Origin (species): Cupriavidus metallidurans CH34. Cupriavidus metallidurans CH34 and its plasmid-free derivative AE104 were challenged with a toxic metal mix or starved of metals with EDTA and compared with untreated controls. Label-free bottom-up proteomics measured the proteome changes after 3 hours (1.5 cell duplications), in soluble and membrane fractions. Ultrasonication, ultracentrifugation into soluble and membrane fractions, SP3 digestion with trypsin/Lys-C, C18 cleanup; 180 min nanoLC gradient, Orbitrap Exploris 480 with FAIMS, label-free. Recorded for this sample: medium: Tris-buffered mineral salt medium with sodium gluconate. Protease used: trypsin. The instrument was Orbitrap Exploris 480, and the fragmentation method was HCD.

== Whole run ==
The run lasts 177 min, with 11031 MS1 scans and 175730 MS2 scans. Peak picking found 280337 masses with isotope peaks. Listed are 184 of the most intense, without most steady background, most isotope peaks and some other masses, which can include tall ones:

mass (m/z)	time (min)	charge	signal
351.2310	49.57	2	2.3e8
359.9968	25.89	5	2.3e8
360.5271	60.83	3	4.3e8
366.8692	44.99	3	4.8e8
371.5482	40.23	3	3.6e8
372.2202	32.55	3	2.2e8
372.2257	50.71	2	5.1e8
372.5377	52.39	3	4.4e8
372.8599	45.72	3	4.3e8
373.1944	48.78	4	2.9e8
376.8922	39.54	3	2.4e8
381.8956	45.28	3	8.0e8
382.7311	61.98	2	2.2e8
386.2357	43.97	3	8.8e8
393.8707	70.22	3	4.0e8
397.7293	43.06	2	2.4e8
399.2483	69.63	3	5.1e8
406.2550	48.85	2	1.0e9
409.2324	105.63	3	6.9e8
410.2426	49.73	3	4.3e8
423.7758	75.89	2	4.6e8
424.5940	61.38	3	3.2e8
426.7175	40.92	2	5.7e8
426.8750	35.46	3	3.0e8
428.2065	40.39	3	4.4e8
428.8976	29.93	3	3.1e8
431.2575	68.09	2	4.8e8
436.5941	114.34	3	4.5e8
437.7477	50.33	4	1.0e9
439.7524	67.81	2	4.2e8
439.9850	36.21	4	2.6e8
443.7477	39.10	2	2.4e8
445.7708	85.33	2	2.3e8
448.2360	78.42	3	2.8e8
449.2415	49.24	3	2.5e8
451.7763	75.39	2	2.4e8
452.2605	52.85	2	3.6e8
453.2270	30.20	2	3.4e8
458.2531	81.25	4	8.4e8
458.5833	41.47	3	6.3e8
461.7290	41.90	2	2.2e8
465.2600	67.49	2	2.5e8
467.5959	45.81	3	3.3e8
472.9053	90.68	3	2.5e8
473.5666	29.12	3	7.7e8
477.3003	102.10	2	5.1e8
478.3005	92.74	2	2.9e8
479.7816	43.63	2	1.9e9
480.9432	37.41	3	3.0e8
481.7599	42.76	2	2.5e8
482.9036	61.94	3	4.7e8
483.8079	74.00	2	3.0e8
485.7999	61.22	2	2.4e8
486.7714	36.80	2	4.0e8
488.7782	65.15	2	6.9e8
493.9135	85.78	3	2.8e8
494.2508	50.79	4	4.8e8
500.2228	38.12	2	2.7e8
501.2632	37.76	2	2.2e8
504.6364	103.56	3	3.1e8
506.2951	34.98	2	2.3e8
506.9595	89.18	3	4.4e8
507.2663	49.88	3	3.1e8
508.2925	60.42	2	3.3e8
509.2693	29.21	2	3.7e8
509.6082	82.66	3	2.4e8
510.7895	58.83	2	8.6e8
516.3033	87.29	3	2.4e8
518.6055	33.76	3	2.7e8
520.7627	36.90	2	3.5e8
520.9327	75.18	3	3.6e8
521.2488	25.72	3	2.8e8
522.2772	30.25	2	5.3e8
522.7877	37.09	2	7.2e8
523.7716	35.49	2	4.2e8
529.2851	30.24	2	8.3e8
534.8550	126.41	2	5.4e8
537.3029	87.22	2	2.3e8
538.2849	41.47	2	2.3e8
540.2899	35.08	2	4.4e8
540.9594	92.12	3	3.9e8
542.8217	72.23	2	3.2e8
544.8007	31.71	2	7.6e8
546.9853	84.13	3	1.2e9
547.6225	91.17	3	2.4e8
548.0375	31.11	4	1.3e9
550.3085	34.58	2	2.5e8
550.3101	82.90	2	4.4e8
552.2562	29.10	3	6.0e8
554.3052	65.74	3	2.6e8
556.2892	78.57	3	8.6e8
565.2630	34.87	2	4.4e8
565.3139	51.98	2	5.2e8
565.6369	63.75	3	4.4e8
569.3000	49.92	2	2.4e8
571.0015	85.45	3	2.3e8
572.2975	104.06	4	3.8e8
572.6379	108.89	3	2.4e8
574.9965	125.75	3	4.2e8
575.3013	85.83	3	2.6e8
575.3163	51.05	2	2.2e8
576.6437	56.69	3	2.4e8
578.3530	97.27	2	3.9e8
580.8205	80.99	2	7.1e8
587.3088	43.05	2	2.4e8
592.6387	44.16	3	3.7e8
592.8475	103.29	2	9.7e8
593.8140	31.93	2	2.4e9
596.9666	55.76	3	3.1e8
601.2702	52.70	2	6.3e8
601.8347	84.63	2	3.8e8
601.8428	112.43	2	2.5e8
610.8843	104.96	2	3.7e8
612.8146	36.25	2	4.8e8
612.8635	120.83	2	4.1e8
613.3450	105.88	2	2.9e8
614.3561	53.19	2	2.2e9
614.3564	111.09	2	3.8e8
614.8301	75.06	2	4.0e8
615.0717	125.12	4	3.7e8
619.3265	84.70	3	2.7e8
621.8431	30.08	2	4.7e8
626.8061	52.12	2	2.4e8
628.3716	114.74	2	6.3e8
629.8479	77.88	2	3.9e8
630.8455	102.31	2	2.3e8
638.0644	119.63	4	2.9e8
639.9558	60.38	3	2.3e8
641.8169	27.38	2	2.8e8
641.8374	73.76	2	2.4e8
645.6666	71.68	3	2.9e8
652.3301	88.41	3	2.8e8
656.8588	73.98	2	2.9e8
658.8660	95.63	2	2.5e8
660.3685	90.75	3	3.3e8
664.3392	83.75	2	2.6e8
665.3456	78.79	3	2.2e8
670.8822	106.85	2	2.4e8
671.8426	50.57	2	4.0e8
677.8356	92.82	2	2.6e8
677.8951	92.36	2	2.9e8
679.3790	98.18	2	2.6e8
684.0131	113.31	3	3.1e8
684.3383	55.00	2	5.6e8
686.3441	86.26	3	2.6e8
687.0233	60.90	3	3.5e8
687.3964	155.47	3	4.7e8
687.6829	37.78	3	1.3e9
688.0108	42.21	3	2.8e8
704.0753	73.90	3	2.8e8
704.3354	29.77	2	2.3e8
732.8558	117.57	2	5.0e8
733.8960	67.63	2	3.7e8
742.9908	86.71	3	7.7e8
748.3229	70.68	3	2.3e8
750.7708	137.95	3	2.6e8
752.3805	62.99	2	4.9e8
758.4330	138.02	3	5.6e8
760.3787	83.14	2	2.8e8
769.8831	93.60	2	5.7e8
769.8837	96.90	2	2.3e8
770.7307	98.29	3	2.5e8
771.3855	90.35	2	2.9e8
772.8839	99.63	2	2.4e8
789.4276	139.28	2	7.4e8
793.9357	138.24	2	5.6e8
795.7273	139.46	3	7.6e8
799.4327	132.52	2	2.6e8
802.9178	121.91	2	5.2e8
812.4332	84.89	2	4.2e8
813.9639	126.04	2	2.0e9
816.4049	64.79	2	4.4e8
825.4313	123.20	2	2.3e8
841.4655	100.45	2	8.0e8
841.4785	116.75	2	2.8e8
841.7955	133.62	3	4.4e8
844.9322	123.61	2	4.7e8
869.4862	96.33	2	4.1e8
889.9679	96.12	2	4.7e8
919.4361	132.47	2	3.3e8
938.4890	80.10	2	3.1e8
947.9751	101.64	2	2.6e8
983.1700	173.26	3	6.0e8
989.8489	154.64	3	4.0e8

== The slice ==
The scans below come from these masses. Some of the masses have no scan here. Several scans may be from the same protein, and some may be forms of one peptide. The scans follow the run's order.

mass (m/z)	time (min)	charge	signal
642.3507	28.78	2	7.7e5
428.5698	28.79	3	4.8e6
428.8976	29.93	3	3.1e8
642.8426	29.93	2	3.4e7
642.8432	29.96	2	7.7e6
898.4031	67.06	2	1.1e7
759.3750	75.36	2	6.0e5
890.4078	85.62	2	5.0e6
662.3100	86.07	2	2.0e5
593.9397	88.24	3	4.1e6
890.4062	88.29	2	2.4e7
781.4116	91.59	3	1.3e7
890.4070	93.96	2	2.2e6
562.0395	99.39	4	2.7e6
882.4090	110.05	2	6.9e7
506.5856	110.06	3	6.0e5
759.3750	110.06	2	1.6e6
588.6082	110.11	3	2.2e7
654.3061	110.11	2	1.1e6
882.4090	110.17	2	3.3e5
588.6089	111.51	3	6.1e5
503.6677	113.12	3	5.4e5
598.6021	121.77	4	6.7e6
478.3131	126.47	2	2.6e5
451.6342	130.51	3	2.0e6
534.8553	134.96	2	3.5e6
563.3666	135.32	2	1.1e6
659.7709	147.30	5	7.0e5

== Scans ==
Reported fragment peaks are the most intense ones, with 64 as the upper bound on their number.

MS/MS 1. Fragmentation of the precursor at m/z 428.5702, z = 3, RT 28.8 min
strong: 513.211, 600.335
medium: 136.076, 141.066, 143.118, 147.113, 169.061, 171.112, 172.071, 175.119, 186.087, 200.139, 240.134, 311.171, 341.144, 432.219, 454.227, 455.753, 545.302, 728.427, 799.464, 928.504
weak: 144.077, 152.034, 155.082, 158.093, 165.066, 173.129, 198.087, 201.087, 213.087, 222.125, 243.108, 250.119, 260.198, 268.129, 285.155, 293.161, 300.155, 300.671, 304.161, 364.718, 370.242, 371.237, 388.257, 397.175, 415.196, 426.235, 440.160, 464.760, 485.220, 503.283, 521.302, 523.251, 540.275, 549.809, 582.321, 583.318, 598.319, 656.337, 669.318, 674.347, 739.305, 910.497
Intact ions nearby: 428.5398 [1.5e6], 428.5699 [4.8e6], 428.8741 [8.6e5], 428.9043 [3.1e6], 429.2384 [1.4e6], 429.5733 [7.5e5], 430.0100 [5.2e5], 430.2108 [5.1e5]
Peaks accounted for: y_1 +K at 147.113, y_2 +I at 260.198, y_3 +Q at 388.257, y_4 +D at 503.283, y_5 +P at 600.335, y_5²⁺ at 300.671, y_6 +K at 728.427, y_6²⁺ at 364.718, y_7 +A at 799.464, y_8 +E at 928.504, y_8²⁺ at 464.760, y_9²⁺ +L at 521.302, y_10²⁺ +G at 549.809, b_2 +AN at 186.087, b_3 +G at 243.108, y_3-H2O at 370.242, y_5-H2O at 582.321, y_5-NH3 at 583.318, y_8-H2O at 910.497, y_8-H2O²⁺ at 455.753, y_11-NH3²⁺ at 598.319, b_2-NH3 at 169.061, a_2 at 158.093, int GL-CO at 143.118, int NG-CO at 144.077, int GL at 171.112, int NG at 172.071, int AK at 200.139, int EA at 201.087, int PD at 213.087, int NGL at 285.155, int GLE at 300.155, int PDQ at 341.144, int EAKP at 426.235, int PDQI at 454.227
Suggested sequence: ANGLEAKPDQIK
Assignment confidence: 99%
Source protein: Trigger factor (tig, Q1LM61)

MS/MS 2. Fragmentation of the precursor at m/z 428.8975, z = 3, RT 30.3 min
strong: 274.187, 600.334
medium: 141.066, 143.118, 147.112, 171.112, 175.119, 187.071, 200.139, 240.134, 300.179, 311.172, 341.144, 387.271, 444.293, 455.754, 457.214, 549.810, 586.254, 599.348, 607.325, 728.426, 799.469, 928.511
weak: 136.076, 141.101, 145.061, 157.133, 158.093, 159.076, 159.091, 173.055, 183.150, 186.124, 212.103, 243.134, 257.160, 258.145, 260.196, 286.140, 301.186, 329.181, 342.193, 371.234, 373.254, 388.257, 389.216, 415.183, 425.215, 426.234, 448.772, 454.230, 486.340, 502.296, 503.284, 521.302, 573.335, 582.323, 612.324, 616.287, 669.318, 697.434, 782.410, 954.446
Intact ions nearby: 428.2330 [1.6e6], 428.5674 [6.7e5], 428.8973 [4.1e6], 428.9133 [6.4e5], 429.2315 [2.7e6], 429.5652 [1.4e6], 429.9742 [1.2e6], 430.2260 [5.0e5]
Compared with scan 1, the neutral mass is about 0.98 Da heavier. Shared peaks include that scan's y_3, y_4, y_5, y_6, y_7, y_8, y_9²⁺ and y_10²⁺. Moved by the same mass: that scan's b_2 to 187.071.
Peaks accounted for: y_1 +K at 147.112, y_2 +I at 260.196, y_3 +Q at 388.257, y_4 +D at 503.284, y_5 +P at 600.334, y_6 +K at 728.426, y_7 +A at 799.469, y_8 +E at 928.511, y_9²⁺ +L at 521.302, y_10²⁺ +G at 549.810, y_11²⁺ +N(deam) at 607.325, b_2 +AN(deam) at 187.071, b_8 at 782.410, y_3-NH3 at 371.234, y_5-H2O at 582.323, y_8-H2O²⁺ at 455.754, a_2 at 159.076, int N(deam)GL at 286.140, int EAK-H2O at 311.172, int EAK at 329.181, int PDQ at 341.144, int N(deam)GLE at 415.183, int EAKP at 426.234, int PDQI at 454.230
Suggested sequence: AN(deam)GLEAKPDQIK
Assignment confidence: 99%
Source protein: Trigger factor (tig, Q1LM61)

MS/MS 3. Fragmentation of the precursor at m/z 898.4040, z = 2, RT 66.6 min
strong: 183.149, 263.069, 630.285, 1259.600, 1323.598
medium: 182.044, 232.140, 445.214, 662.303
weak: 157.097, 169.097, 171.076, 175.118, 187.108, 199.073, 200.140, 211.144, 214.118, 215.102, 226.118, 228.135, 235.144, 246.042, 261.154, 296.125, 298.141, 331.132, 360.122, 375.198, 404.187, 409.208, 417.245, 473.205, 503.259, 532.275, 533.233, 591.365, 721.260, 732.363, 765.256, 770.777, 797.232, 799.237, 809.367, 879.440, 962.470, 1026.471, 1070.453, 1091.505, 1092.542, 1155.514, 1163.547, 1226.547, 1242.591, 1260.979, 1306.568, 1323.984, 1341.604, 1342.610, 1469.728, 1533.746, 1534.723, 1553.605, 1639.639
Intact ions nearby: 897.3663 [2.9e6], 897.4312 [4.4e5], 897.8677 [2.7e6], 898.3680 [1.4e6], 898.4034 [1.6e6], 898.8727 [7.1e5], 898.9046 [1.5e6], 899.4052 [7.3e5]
Peaks accounted for: y_1 +R at 175.118, y_3 +AE at 375.198, y_4 +Q at 503.259, y_6 +TQ at 732.363, y_7 +F at 879.440, y_8 +M(ox) at 1026.471, y_9 +E at 1155.514, y_10 +A at 1226.547, y_11 +P at 1323.598, y_11²⁺ at 662.303, y_13 +PI at 1533.746, b_2 +DM(ox) at 263.069, b_3 +P at 360.122, b_4 +I at 473.205, y_8-CH4SO at 962.470, y_9-CH4SO at 1091.505, y_11-CH4SO at 1259.600, y_11-NH3 at 1306.568, y_13-CH4SO at 1469.728, b_2-CH4SO at 199.073, b_3-CH4SO at 296.125, b_4-CH4SO at 409.208, a_4 at 445.214, int PAE at 298.141
Suggested sequence: DM(ox)PIPAEM(ox)FTQQAER
Assignment confidence: 99%
Source protein: Trigger factor (tig, Q1LM61)
Probable co-eluting peptide: VNIGAGTITC(cam)NYDGVNK/2 at m/z 898.44, with b_2 at 214.118, y_2 at 261.154, y_4 at 417.245, y_5 at 532.275, y_9 at 1070.453, y_12 at 1341.604

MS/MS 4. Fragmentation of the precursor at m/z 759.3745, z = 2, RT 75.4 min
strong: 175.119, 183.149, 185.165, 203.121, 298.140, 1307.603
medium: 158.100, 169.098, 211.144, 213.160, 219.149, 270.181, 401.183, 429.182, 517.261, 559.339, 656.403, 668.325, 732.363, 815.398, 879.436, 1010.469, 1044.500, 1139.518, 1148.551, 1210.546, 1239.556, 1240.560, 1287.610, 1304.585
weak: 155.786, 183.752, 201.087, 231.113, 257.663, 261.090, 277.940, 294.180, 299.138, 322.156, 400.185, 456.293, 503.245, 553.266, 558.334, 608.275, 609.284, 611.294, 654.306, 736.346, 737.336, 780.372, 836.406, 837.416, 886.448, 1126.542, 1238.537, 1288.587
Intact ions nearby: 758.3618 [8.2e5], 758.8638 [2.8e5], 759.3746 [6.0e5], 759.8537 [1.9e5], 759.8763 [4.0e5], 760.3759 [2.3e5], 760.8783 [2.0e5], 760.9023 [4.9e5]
Compared with scan 3, the neutral mass is about 278.06 Da lighter. Recurring here: scan 3's y_1, y_6 and y_7.
Peaks accounted for: y_1 +R at 175.119, y_6 at 732.363, y_7 +F at 879.436, y_8 +M at 1010.469, y_9 +E at 1139.518, y_10 +A at 1210.546, y_11 +P at 1307.603, y_11²⁺ at 654.306, b_2 +PI at 211.144, a_2 at 183.149, int PAE at 298.140, int PAEM at 429.182
Suggested sequence: PIPAEMFTQQAER
Assignment confidence: 99%
Source protein: Trigger factor (tig, Q1LM61)

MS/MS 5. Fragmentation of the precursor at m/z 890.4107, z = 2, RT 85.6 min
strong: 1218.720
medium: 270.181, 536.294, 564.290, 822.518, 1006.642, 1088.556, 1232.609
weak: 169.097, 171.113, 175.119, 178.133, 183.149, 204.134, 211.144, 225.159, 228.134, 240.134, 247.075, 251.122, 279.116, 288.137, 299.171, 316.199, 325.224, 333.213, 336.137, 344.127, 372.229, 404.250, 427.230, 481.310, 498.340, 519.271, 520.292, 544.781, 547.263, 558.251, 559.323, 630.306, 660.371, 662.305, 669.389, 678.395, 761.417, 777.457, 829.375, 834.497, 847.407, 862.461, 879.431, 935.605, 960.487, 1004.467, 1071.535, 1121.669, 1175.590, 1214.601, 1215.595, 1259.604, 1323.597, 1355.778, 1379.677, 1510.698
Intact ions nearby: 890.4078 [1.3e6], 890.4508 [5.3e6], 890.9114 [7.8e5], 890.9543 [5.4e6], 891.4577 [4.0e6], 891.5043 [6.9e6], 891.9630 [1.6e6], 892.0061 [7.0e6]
Compared with scan 3, the neutral mass is about 15.99 Da lighter. Recurring here: scan 3's y_1, y_7, y_11 and y_11²⁺. Moved by the same mass: that scan's b_2 to 247.075, b_3 to 344.127.
Peaks accounted for: y_1 +R at 175.119, y_7 at 879.431, y_11 at 1323.597, y_11²⁺ at 662.305, b_2 +DM at 247.075, b_3 +P at 344.127, y_11-CH4SO at 1259.604, y_11-CH4SO²⁺ at 630.306
Suggested sequence: DMPIPAEM(ox)FTQQAER
Assignment confidence: 90%
Source protein: Trigger factor (tig, Q1LM61)

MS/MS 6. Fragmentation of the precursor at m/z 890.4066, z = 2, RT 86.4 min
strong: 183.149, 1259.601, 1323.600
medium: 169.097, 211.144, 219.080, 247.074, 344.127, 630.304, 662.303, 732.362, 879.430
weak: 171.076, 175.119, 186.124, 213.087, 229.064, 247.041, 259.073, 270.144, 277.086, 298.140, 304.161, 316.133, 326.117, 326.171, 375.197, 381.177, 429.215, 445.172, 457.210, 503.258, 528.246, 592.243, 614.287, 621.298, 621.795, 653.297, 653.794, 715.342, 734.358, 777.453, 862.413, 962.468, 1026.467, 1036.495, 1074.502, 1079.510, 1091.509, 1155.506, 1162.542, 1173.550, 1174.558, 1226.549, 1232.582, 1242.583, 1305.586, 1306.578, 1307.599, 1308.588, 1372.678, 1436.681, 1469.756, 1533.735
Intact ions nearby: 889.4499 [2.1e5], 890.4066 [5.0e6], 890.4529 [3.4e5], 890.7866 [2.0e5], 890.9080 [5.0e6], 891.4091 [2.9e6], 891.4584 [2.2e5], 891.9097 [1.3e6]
Same precursor as scan 5. Shared peaks include scan 5's b_2, b_3, y_1, y_7, y_11 and y_11²⁺.
Peaks accounted for: y_1 +R at 175.119, y_2 +E at 304.161, y_3 +A at 375.197, y_4 +Q at 503.258, y_6 +TQ at 732.362, y_7 +F at 879.430, y_8 +M(ox) at 1026.467, y_9 +E at 1155.506, y_10 +A at 1226.549, y_11 +P at 1323.600, y_11²⁺ at 662.303, y_12 +I at 1436.681, y_13 +P at 1533.735, b_2 +DM at 247.074, b_3 +P at 344.127, b_4 +I at 457.210, y_5-NH3 at 614.287, y_6-NH3 at 715.342, y_7-NH3 at 862.413, y_8-CH4SO at 962.468, y_9-CH4SO at 1091.509, y_10-CH4SO at 1162.542, y_11-CH4SO at 1259.601, y_11-H2O at 1305.586, y_11-NH3 at 1306.578, y_11-CH4SO²⁺ at 630.304, y_11-H2O²⁺ at 653.297, y_11-NH3²⁺ at 653.794, y_12-CH4SO at 1372.678, b_2-H2O at 229.064, b_3-H2O at 326.117, a_2 at 219.080, a_3 at 316.133, a_4 at 429.215, int PA at 169.097, int PI-CO at 183.149, int PI at 211.144, int EM(ox)-H2O at 259.073, int EM(ox) at 277.086, int PAE at 298.140, int PAEM(ox) at 445.172, int PAEM(ox)F at 592.243
Suggested sequence: DMPIPAEM(ox)FTQQAER
Assignment confidence: 99%
Source protein: Trigger factor (tig, Q1LM61)

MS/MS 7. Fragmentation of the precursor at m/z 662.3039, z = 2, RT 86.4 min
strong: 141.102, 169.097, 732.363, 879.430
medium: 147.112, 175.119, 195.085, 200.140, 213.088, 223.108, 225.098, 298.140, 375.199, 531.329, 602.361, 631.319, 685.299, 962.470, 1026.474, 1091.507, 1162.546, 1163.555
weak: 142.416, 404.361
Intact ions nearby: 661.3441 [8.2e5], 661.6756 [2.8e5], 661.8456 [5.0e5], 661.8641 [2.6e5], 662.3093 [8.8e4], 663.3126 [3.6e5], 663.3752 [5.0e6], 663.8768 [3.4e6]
Compared with scan 6, the neutral mass is about 456.21 Da lighter. The peaks in common include scan 6's y_1, y_3, y_6, y_7 and y_8.
Peaks accounted for: y_1 +R at 175.119, y_3 +AE at 375.199, y_5 +QQ at 631.319, y_6 +T at 732.363, y_7 +F at 879.430, y_8 +M(ox) at 1026.474, b_2 +PA at 169.097, b_3 +E at 298.140, y_8-CH4SO at 962.470, y_9-CH4SO at 1091.507, y_10-CH4SO at 1162.546, a_2 at 141.102, y_10-CH4SO isotope at 1163.555
Suggested sequence: PAEM(ox)FTQQAER
Assignment confidence: 99%
Source protein: Trigger factor (tig, Q1LM61)

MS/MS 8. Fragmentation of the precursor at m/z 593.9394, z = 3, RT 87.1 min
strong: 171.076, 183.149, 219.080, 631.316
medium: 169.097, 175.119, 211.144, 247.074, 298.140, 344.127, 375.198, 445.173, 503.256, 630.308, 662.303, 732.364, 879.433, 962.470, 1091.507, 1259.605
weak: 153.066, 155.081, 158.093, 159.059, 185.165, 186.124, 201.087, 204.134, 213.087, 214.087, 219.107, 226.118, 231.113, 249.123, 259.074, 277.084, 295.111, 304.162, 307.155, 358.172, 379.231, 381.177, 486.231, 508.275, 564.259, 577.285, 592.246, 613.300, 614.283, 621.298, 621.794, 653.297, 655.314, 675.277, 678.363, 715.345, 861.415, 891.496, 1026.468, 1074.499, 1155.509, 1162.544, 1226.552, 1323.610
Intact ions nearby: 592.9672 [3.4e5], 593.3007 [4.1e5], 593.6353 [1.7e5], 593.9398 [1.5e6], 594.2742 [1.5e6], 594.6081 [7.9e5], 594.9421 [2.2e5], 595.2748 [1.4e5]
Same neutral mass as scan 6, in a different charge state. Shared peaks include scan 6's y_4, y_6, y_7, y_8, y_9, y_10, y_11 and y_11²⁺.
Peaks accounted for: y_1 +R at 175.119, y_2 +E at 304.162, y_3 +A at 375.198, y_4 +Q at 503.256, y_5 +Q at 631.316, y_6 +T at 732.364, y_7 +F at 879.433, y_8 +M(ox) at 1026.468, y_9 +E at 1155.509, y_10 +A at 1226.552, y_11 +P at 1323.610, y_11²⁺ at 662.303, b_2 +DM at 247.074, b_3 +P at 344.127, y_1-NH3 at 158.093, y_3-NH3 at 358.172, y_4-NH3 at 486.231, y_5-H2O at 613.300, y_5-NH3 at 614.283, y_5-H2O²⁺ at 307.155, y_7-H2O at 861.415, y_8-CH4SO at 962.470, y_9-CH4SO at 1091.507, y_10-CH4SO at 1162.544, y_11-CH4SO at 1259.605, y_11-CH4SO²⁺ at 630.308, y_11-H2O²⁺ at 653.297, a_2 at 219.080, int PA at 169.097, int PI-CO at 183.149, int AE at 201.087, int PI at 211.144, int FT-H2O at 231.113, int FT at 249.123, int EM(ox)-H2O at 259.074, int EM(ox) at 277.084, int M(ox)F at 295.111, int PAE at 298.140, int PIPA at 379.231, int PAEM(ox) at 445.173, int PIPAE at 508.275, int PAEM(ox)F at 592.246, int PIPAEM(ox) at 655.314
Suggested sequence: DMPIPAEM(ox)FTQQAER
Assignment confidence: 99%
Source protein: Trigger factor (tig, Q1LM61)

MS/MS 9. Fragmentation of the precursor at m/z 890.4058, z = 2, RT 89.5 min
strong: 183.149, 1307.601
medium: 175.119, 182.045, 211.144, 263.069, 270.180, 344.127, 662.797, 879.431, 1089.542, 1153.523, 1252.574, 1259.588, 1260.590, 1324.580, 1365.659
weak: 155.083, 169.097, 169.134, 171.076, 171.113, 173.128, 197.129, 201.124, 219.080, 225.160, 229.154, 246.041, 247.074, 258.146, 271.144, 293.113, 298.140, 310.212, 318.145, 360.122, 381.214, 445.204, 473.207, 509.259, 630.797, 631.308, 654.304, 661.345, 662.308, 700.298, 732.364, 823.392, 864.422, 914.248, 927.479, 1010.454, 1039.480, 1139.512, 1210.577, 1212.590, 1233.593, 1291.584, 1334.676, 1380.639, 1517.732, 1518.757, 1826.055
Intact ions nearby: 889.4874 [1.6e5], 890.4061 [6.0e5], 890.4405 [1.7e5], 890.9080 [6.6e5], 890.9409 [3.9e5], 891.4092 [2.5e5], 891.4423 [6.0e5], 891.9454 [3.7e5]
The same neutral mass as scan 8, at another charge, but 2 min later. A modification may sit on another residue here, which would move the fragments between the two sites. Recurring here: that scan's y_1, y_5, y_6 and y_7.
Peaks accounted for: y_1 +R at 175.119, y_5 at 631.308, y_6 +T at 732.364, y_7 +F at 879.431, y_9 +EM at 1139.512, y_11 +PA at 1307.601, y_11²⁺ at 654.304, y_13 +PI at 1517.732, b_2 +DM(ox) at 263.069, b_3 +P at 360.122, b_4 +I at 473.207, int PAE at 298.140
Suggested sequence: DM(ox)PIPAEMFTQQAER
Assignment confidence: 99%
Source protein: Trigger factor (tig, Q1LM61)

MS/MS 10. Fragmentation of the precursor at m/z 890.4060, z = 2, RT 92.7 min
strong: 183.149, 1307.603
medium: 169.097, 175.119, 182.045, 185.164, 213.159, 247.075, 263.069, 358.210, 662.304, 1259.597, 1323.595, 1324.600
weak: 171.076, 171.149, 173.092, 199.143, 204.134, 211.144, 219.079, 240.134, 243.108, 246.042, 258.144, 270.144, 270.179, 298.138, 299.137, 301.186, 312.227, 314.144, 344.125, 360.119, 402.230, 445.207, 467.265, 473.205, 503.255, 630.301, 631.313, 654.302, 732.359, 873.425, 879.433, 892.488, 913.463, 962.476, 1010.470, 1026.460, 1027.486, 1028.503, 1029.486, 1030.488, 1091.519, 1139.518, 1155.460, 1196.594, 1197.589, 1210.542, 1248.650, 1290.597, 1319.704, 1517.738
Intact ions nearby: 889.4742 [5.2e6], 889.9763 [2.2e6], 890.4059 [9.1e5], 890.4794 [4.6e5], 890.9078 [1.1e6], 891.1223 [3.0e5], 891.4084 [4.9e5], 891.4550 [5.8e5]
Same precursor as scan 9, but 3 min later. The peaks in common include that scan's y_1, y_5, y_6, y_7, y_9, y_11, y_11²⁺ and y_13.
Peaks accounted for: y_1 +R at 175.119, y_4 +QAE at 503.255, y_5 +Q at 631.313, y_6 +T at 732.359, y_7 +F at 879.433, y_8 +M at 1010.470, y_9 +E at 1139.518, y_10 +A at 1210.542, y_11 +P at 1307.603, y_11²⁺ at 654.302, y_13 +PI at 1517.738, b_2 +DM(ox) at 263.069, b_3 +P at 360.119, b_4 +I at 473.205, a_4 at 445.207, int PAE at 298.138
Suggested sequence: DM(ox)PIPAEMFTQQAER
Assignment confidence: 99%
Source protein: Trigger factor (tig, Q1LM61)

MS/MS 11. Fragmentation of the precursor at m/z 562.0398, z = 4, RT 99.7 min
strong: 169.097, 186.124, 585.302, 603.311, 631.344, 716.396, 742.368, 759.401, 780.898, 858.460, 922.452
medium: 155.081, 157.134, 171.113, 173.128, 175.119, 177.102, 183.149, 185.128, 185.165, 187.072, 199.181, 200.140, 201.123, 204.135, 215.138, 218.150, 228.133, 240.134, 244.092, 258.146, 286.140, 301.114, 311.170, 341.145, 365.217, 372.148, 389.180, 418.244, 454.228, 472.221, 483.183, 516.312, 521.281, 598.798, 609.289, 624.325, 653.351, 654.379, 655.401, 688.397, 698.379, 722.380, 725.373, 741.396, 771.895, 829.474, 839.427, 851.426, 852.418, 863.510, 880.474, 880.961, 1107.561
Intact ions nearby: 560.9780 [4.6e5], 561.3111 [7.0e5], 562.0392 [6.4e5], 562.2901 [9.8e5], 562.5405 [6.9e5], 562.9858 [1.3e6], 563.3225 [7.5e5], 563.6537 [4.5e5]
Peaks accounted for: y_2 +AK at 218.150, y_3 +F at 365.217, y_5 +ED at 609.289, y_6 +I at 722.380, y_7 +E at 851.426, y_8 +A at 922.452, y_15²⁺ at 880.961, y_19³⁺ at 725.373, b_7 at 742.368, b_8 +P at 839.427, y_2-H2O at 200.140, y_2-NH3 at 201.123, b_12-H2O²⁺ at 653.351
Suggested sequence: ANGLEAK(cm)PDQIKAEIEDFAK
Assignment confidence: 25%
Also possible: ANGLEAKPDQIK(cm)AEIEDFAK (15%)
The site of the modification is ambiguous.
Source protein: Trigger factor (tig, Q1LM61), if the peptide is right

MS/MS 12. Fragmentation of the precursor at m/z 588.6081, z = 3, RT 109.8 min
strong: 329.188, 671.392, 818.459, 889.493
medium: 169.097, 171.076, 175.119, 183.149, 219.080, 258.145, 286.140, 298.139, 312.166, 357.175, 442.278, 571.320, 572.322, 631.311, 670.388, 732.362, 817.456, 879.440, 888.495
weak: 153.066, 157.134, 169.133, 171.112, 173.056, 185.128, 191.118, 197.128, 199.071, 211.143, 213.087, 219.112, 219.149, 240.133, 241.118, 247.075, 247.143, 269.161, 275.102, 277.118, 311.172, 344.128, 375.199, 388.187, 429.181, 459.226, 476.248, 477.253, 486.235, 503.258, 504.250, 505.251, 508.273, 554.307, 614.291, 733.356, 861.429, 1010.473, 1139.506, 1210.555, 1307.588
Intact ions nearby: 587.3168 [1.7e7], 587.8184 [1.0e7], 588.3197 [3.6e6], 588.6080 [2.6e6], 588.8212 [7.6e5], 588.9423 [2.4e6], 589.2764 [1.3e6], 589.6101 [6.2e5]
Compared with scan 8, the neutral mass is about 15.99 Da lighter. Shared peaks include that scan's b_2, b_3, y_1, y_3, y_4, y_5, y_6 and y_7. Shifted by that mass: that scan's y_8 to 1010.473, y_9 to 1139.506, y_10 to 1210.555, y_11 to 1307.588.
Peaks accounted for: y_1 +R at 175.119, y_3 +AE at 375.199, y_4 +Q at 503.258, y_5 +Q at 631.311, y_6 +T at 732.362, y_7 +F at 879.440, y_8 +M at 1010.473, y_9 +E at 1139.506, y_10 +A at 1210.555, y_11 +P at 1307.588, b_2 +DM at 247.075, b_3 +P at 344.128, y_4-NH3 at 486.235, y_5-NH3 at 614.291, y_7-H2O at 861.429, a_2 at 219.080
Suggested sequence: DMPIPAEMFTQQAER
Assignment confidence: 99%
Source protein: Trigger factor (tig, Q1LM61)

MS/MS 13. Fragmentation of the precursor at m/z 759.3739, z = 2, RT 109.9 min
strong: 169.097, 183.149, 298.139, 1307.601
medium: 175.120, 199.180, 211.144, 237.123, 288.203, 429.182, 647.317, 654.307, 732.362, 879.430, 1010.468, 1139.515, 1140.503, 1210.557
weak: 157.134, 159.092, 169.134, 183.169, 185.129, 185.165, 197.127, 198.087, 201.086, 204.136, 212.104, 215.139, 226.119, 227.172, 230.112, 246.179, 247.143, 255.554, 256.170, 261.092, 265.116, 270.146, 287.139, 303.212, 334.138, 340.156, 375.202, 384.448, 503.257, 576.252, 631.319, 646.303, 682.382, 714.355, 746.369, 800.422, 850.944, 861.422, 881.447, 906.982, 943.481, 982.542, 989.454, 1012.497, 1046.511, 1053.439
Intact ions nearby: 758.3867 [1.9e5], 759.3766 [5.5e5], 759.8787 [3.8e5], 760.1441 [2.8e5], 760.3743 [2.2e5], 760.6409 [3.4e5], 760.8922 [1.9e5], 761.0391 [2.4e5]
The same precursor as scan 4, but 35 min later. Recurring here: that scan's y_1, y_6, y_7, y_8, y_9, y_10, y_11 and y_11²⁺.
Peaks accounted for: y_1 +R at 175.120, y_3 +AE at 375.202, y_4 +Q at 503.257, y_5 +Q at 631.319, y_6 +T at 732.362, y_7 +F at 879.430, y_8 +M at 1010.468, y_9 +E at 1139.515, y_10 +A at 1210.557, y_11 +P at 1307.601, y_11²⁺ at 654.307, b_2 +PI at 211.144, y_2-NH3 at 287.139, y_6-H2O at 714.355, y_7-H2O at 861.422, a_2 at 183.149, int PA at 169.097, int AE at 201.086, int TQ-H2O at 212.104, int TQ at 230.112, int EM at 261.092, int PAE at 298.139, int PAEM at 429.182, int PAEMF at 576.252
Suggested sequence: PIPAEMFTQQAER
Assignment confidence: 99%
Source protein: Trigger factor (tig, Q1LM61)

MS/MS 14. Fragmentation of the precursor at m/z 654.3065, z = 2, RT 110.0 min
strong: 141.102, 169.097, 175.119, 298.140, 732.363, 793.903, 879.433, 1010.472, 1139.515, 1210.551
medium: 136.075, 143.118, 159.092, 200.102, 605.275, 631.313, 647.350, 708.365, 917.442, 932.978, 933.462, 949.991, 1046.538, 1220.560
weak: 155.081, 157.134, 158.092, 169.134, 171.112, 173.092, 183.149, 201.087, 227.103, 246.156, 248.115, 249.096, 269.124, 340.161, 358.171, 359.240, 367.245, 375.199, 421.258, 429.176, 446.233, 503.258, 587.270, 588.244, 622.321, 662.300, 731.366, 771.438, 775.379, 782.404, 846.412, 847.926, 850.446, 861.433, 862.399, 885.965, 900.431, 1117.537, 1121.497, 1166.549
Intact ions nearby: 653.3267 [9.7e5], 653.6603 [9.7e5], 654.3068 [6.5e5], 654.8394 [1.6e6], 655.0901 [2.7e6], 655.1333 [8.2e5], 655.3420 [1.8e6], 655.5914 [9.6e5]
Relative to scan 7, this peptide measures about 15.99 Da lighter. Shared peaks include that scan's b_2, b_3, y_1, y_3, y_5, y_6 and y_7. Shifted by that mass: that scan's y_8 to 1010.472.
Peaks accounted for: y_1 +R at 175.119, y_3 +AE at 375.199, y_4 +Q at 503.258, y_5 +Q at 631.313, y_6 +T at 732.363, y_7 +F at 879.433, y_8 +M at 1010.472, y_9 +E at 1139.515, y_10 +A at 1210.551, b_2 +PA at 169.097, b_3 +E at 298.140, b_4 +M at 429.176, y_1-NH3 at 158.092, y_3-NH3 at 358.171, y_7-NH3 at 862.399, y_9-H2O at 1121.497, a_2 at 141.102, int AE-CO at 173.092, int QA at 200.102, int AE at 201.087
Suggested sequence: PAEMFTQQAER
Assignment confidence: 99%
Source protein: Trigger factor (tig, Q1LM61)

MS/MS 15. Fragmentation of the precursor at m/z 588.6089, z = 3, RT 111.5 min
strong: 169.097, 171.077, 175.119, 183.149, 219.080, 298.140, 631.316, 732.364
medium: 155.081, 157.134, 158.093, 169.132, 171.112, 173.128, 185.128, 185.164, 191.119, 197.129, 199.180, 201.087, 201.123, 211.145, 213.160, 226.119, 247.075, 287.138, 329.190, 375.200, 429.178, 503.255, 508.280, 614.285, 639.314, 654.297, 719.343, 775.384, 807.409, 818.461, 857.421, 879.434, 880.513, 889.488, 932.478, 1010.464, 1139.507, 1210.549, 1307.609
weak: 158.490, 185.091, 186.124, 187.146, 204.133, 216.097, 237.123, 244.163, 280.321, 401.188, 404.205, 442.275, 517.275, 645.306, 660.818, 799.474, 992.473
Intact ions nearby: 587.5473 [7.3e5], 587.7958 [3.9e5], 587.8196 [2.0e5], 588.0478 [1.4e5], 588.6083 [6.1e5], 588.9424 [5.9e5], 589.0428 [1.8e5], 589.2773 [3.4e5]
Same precursor as scan 12, but 2 min later. Recurring here: scan 12's y_4, y_5, y_6, y_7, y_8, y_9, y_10 and y_11.
Peaks accounted for: y_1 +R at 175.119, y_3 +AE at 375.200, y_4 +Q at 503.255, y_5 +Q at 631.316, y_6 +T at 732.364, y_7 +F at 879.434, y_8 +M at 1010.464, y_9 +E at 1139.507, y_10 +A at 1210.549, y_11 +P at 1307.609, y_11²⁺ at 654.297, b_2 +DM at 247.075, y_1-NH3 at 158.093, y_2-NH3 at 287.138, y_5-NH3 at 614.285, y_8-H2O at 992.473, y_11-H2O²⁺ at 645.306, a_2 at 219.080, int PAE at 298.140, int PAEM at 429.178, int PIPAE at 508.280, int PIPAEM at 639.314
Suggested sequence: DMPIPAEMFTQQAER
Assignment confidence: 99%
Source protein: Trigger factor (tig, Q1LM61)

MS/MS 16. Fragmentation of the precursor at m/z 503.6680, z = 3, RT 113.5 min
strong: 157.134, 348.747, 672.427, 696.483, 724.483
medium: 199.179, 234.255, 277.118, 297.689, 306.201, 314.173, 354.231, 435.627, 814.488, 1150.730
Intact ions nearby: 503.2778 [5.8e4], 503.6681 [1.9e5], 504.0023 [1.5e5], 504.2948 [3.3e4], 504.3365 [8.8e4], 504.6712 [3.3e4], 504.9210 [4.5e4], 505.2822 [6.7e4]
Peaks accounted for: y_6 at 672.427, b_5²⁺ at 306.201, b_6 +L at 724.483, b_10 at 1150.730, b_5-NH3²⁺ at 297.689, b_6-NH3²⁺ at 354.231, int LAE at 314.173
Suggested sequence: RVK(cam)LGLILAEIVK
Assignment confidence: 35%
Source protein: Trigger factor (tig, Q1LM61), if the peptide is right

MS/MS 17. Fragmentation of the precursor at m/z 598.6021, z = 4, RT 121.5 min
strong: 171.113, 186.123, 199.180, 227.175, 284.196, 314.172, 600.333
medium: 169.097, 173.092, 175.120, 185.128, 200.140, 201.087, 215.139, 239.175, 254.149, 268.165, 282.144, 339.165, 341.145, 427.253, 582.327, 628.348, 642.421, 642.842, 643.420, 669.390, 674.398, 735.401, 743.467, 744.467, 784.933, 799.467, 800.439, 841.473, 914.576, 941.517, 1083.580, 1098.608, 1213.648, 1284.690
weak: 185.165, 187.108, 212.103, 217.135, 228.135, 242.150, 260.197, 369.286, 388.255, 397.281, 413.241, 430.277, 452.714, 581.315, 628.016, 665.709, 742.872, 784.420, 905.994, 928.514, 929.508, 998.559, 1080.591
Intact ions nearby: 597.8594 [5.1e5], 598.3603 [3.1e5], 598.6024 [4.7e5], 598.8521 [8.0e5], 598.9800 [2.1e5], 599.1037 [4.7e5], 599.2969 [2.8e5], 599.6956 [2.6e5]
Against scan 1, the neutral mass is about 1107.69 Da heavier. The peaks in common include that scan's y_2, y_3, y_5, y_7 and y_8.
Peaks accounted for: y_2 +IK at 260.197, y_3 +Q at 388.255, y_5 +PD at 600.333, y_7 +AK at 799.467, y_8 +E at 928.514, y_10 +GL at 1098.608, y_13²⁺ +K(cm)AN at 735.401, y_14²⁺ +V at 784.933, y_15²⁺ +I at 841.473, y_16²⁺ +E at 905.994, y_17²⁺ +A at 941.517, y_17³⁺ at 628.016, y_18³⁺ +L at 665.709, b_2 +LG at 171.113, b_3 +L at 284.196, b_4 +I at 397.281, y_5-H2O at 582.327, a_4 at 369.286, int LAE at 314.172, int PDQ at 341.145, int AEIV at 413.241, int ILAE at 427.253, y_17³⁺ isotope at 628.348
Suggested sequence: LGLILAEIVK(cm)ANGLEAKPDQIK
Assignment confidence: 70%
Source protein: Trigger factor (tig, Q1LM61), if the peptide is right

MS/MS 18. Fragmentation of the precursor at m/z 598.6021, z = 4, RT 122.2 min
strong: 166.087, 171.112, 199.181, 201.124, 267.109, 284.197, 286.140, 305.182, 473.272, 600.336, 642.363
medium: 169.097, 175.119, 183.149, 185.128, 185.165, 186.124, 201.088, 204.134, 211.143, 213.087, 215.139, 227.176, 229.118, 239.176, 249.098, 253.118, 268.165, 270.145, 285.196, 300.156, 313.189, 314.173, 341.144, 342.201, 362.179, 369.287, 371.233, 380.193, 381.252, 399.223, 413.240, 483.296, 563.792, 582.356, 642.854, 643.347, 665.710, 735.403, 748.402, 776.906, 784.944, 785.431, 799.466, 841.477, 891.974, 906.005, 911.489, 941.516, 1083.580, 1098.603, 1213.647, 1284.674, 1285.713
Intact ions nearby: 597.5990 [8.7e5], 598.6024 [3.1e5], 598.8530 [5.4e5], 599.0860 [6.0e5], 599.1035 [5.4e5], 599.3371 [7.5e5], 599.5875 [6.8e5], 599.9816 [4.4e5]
Peaks accounted for: y_5 at 600.336, y_7 +AK at 799.466, y_10 +GLE at 1098.603, y_12²⁺ +AN at 642.363, y_13²⁺ +K(cm) at 735.403, y_14²⁺ +V at 784.944, y_15²⁺ +I at 841.477, y_16²⁺ +E at 906.005, y_17²⁺ +A at 941.516, y_18³⁺ +L at 665.710, b_2 +LG at 171.112, b_3 +L at 284.197, y_3-NH3 at 371.233, y_8-NH3 at 911.489, int GLE at 300.156, int LAE at 314.173, int PDQ at 341.144, int EIV at 342.201, int AEIV at 413.240
Suggested sequence: LGLILAEIVK(cm)ANGLEAKPDQIK
Assignment confidence: 70%
Source protein: Trigger factor (tig, Q1LM61), if the peptide is right

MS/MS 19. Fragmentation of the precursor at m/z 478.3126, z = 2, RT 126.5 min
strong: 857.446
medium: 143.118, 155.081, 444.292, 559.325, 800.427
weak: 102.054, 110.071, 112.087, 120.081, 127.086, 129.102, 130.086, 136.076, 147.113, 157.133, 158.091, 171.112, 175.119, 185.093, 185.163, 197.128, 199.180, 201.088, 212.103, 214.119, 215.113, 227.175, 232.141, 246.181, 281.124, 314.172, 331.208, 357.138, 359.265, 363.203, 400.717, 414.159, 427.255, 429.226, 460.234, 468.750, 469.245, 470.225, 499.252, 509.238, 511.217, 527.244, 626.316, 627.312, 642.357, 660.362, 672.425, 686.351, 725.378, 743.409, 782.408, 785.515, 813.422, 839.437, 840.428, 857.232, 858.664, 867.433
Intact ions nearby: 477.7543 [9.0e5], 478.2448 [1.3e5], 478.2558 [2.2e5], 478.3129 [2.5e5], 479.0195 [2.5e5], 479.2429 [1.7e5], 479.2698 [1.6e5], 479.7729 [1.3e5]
Peaks accounted for: y_1 +K at 147.113, y_2 +V at 246.181, y_3 +I at 359.265, y_6 +LAE at 672.425, y_7 +I at 785.515, b_2 +GL at 171.112, y_1-H2O at 129.102, y_1-NH3 at 130.086, a_2 at 143.118, imm. E at 102.054
Suggested sequence: GLILAEIVK
Assignment confidence: 75%
Source protein: Trigger factor (tig, Q1LM61), if the peptide is right

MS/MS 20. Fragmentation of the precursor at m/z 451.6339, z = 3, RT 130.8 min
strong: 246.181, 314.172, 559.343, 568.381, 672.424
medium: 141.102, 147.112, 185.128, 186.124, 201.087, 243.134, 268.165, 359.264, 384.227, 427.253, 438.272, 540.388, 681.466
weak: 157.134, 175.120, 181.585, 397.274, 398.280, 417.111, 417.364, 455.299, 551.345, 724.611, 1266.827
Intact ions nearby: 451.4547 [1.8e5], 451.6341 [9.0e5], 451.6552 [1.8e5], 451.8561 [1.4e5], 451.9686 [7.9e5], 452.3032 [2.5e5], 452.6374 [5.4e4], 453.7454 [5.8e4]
Peaks accounted for: y_1 +K at 147.112, y_2 +V at 246.181, y_3 +I at 359.264, y_5 +AE at 559.343, y_6 +L at 672.424, b_3 +(cam)-VKL at 398.280, b_4 +G at 455.299, b_5 +L at 568.381, b_6 +I at 681.466, b_2-NH3 at 268.165, b_4-NH3 at 438.272, a_5 at 540.388, int LA-CO at 157.134, int LA at 185.128, int AE at 201.087, int EI at 243.134, int LAE at 314.172, int ILAE at 427.253
Suggested sequence: (cam)-VKLGLILAEIVK
Assignment confidence: 55%
Also possible: VK(cam)LGLILAEIVK (20%)
The site of the modification is ambiguous.
Source protein: Trigger factor (tig, Q1LM61), if the peptide is right

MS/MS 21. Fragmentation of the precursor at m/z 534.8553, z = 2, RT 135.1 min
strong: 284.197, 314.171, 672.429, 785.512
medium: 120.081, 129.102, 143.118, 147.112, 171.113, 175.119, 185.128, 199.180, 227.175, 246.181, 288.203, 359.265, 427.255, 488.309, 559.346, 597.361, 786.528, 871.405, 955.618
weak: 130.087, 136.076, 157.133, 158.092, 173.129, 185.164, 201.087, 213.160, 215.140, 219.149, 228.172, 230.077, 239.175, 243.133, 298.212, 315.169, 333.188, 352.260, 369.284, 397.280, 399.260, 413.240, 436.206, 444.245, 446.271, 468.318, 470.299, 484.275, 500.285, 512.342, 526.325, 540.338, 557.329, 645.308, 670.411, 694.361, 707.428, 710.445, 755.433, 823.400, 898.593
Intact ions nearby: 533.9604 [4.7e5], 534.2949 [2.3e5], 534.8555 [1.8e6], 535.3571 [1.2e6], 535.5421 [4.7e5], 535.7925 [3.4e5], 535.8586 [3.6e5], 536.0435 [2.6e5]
Peaks accounted for: y_1 +K at 147.112, y_2 +V at 246.181, y_3 +I at 359.265, y_4 +E at 488.309, y_5 +A at 559.346, y_6 +L at 672.429, y_7 +I at 785.512, y_8 +L at 898.593, y_9 +G at 955.618, b_2 +LG at 171.113, b_3 +L at 284.197, b_4 +I at 397.280, b_7 +LAE at 710.445, y_1-H2O at 129.102, y_1-NH3 at 130.087, y_2-H2O at 228.172, y_4-H2O at 470.299, a_2 at 143.118, a_4 at 369.284, int LA-CO at 157.133, int LA at 185.128, int IV-CO at 185.164, int LI-CO at 199.180, int AE at 201.087, int IV at 213.160, int EI-CO at 215.140, int LI at 227.175, int EI at 243.133, int ILA at 298.212, int LAE at 314.171, int AEIV at 413.240, int ILAE at 427.255
Suggested sequence: LGLILAEIVK
Assignment confidence: 99%
Source protein: Trigger factor (tig, Q1LM61)
Probable co-eluting peptide: SLKDIILLSGLDPEHFADR/4 at m/z 535.54, with y_1 at 175.119, b_4 at 444.245, b_5 at 557.329, y_5 at 645.308, b_6 at 670.411, y_7 at 871.405

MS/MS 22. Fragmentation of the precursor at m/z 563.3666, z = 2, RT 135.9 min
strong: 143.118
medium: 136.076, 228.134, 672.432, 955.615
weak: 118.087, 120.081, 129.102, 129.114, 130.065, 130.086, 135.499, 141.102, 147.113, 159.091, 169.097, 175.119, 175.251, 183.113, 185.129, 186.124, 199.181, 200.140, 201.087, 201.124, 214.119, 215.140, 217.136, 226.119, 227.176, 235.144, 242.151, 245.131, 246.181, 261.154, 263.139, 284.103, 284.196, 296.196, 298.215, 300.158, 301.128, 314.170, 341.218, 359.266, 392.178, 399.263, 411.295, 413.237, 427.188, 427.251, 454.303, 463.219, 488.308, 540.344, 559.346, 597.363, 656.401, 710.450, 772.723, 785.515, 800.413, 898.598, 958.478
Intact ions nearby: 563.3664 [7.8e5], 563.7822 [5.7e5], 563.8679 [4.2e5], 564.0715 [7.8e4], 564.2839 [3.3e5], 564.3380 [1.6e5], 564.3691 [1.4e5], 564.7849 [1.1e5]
Against scan 21, the neutral mass is about 57.02 Da heavier. Recurring here: that scan's y_2, y_3, y_4, y_5, y_6, y_7, y_8 and y_9. Shifted by that mass: scan 21's b_2 to 228.134, b_3 to 341.218, b_4 to 454.303.
Peaks accounted for: y_1 +K at 147.113, y_2 +V at 246.181, y_3 +I at 359.266, y_4 +E at 488.308, y_5 +A at 559.346, y_6 +L at 672.432, y_7 +I at 785.515, y_8 +L at 898.598, y_9 +G at 955.615, b_2 +(cam)-LG at 228.134, b_3 +L at 341.218, b_4 +I at 454.303, y_1-H2O at 129.102, y_1-NH3 at 130.086, a_1 at 143.118, a_2 at 200.140, int LA at 185.129, int LI-CO at 199.181, int AE at 201.087, int LI at 227.176, int GLI at 284.196, int ILA at 298.215, int LAE at 314.170, int LILA at 411.295, int AEIV at 413.237
Suggested sequence: (cam)-LGLILAEIVK
Assignment confidence: 85%
Source protein: Trigger factor (tig, Q1LM61)

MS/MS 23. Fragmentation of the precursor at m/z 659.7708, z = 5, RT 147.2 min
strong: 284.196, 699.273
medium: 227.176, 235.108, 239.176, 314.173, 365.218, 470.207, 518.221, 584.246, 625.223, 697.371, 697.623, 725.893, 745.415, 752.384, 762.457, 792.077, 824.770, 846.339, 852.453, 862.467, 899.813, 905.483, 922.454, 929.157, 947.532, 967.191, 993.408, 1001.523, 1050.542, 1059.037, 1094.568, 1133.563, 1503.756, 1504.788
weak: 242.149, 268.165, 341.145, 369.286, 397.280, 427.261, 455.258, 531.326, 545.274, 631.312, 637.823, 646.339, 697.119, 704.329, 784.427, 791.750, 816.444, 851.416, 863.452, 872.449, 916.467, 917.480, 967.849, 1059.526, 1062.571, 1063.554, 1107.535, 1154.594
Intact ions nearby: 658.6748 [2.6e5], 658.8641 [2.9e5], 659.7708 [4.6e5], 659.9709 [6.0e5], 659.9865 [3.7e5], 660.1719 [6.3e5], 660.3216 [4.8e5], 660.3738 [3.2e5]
Peaks accounted for: y_3 +FAK at 365.218, y_7 at 851.416, y_8 +A at 922.454, y_9 +K at 1050.542, y_11²⁺ +QI at 646.339, y_13 +PD at 1503.756, y_13²⁺ at 752.384, y_14²⁺ +K at 816.444, y_16²⁺ +EA at 916.467, y_18²⁺ +GL at 1001.523, y_21³⁺ +K(cm)AN at 791.750, y_22³⁺ +V at 824.770, y_23³⁺ +I at 862.467, y_24³⁺ +E at 905.483, y_25³⁺ +A at 929.157, b_3 +LGL at 284.196, b_4 +I at 397.280, y_11-NH3²⁺ at 637.823, a_4 at 369.286, int LAE at 314.173, int PDQ at 341.145
Suggested sequence: LGLILAEIVK(cm)ANGLEAKPDQIKAEIEDFAK
Assignment confidence: 65%
Source protein: Trigger factor (tig, Q1LM61), if the peptide is right

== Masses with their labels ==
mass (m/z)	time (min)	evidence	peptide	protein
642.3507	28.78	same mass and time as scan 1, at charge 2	ANGLEAKPDQIK	tig
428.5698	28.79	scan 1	ANGLEAKPDQIK	tig
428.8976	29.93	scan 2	AN(deam)GLEAKPDQIK	tig
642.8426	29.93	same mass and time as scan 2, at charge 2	AN(deam)GLEAKPDQIK	tig
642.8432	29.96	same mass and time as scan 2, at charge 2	AN(deam)GLEAKPDQIK	tig
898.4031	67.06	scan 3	DM(ox)PIPAEM(ox)FTQQAER	tig
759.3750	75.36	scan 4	PIPAEMFTQQAER	tig
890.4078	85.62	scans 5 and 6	DMPIPAEM(ox)FTQQAER	tig
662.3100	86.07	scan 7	PAEM(ox)FTQQAER	tig
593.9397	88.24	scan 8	DMPIPAEM(ox)FTQQAER	tig
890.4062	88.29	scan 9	DM(ox)PIPAEMFTQQAER	tig
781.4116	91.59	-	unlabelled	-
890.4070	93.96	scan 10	DM(ox)PIPAEMFTQQAER	tig
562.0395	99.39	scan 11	ANGLEAK(cm)PDQIKAEIEDFAK (only a guess)	tig, if the peptide is right
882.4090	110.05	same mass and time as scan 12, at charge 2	DMPIPAEMFTQQAER	tig
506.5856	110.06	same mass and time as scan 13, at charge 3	PIPAEMFTQQAER	tig
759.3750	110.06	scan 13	PIPAEMFTQQAER	tig
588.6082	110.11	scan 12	DMPIPAEMFTQQAER	tig
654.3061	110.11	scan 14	PAEMFTQQAER	tig
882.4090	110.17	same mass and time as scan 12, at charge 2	DMPIPAEMFTQQAER	tig
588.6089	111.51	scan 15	DMPIPAEMFTQQAER	tig
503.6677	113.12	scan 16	RVK(cam)LGLILAEIVK (only a guess)	tig, if the peptide is right
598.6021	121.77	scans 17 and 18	LGLILAEIVK(cm)ANGLEAKPDQIK (uncertain)	tig, if the peptide is right
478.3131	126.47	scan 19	GLILAEIVK (uncertain)	tig, if the peptide is right
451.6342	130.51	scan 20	(cam)-VKLGLILAEIVK (uncertain)	tig, if the peptide is right
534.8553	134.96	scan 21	LGLILAEIVK	tig
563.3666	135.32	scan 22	(cam)-LGLILAEIVK	tig
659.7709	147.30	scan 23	LGLILAEIVK(cm)ANGLEAKPDQIKAEIEDFAK (uncertain)	tig, if the peptide is right

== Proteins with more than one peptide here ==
- Scans 1, 2, 3, 4, 5, 6, 7, 8, 9, 10, 12, 13, 14, 15, 21 and 22: 5 peptides of Trigger factor (tig, Q1LM61). These scans cover residues 344-358 and 362-383 of its 449 residues. Scans 11, 16, 17, 18, 19, 20 and 23 may belong here too.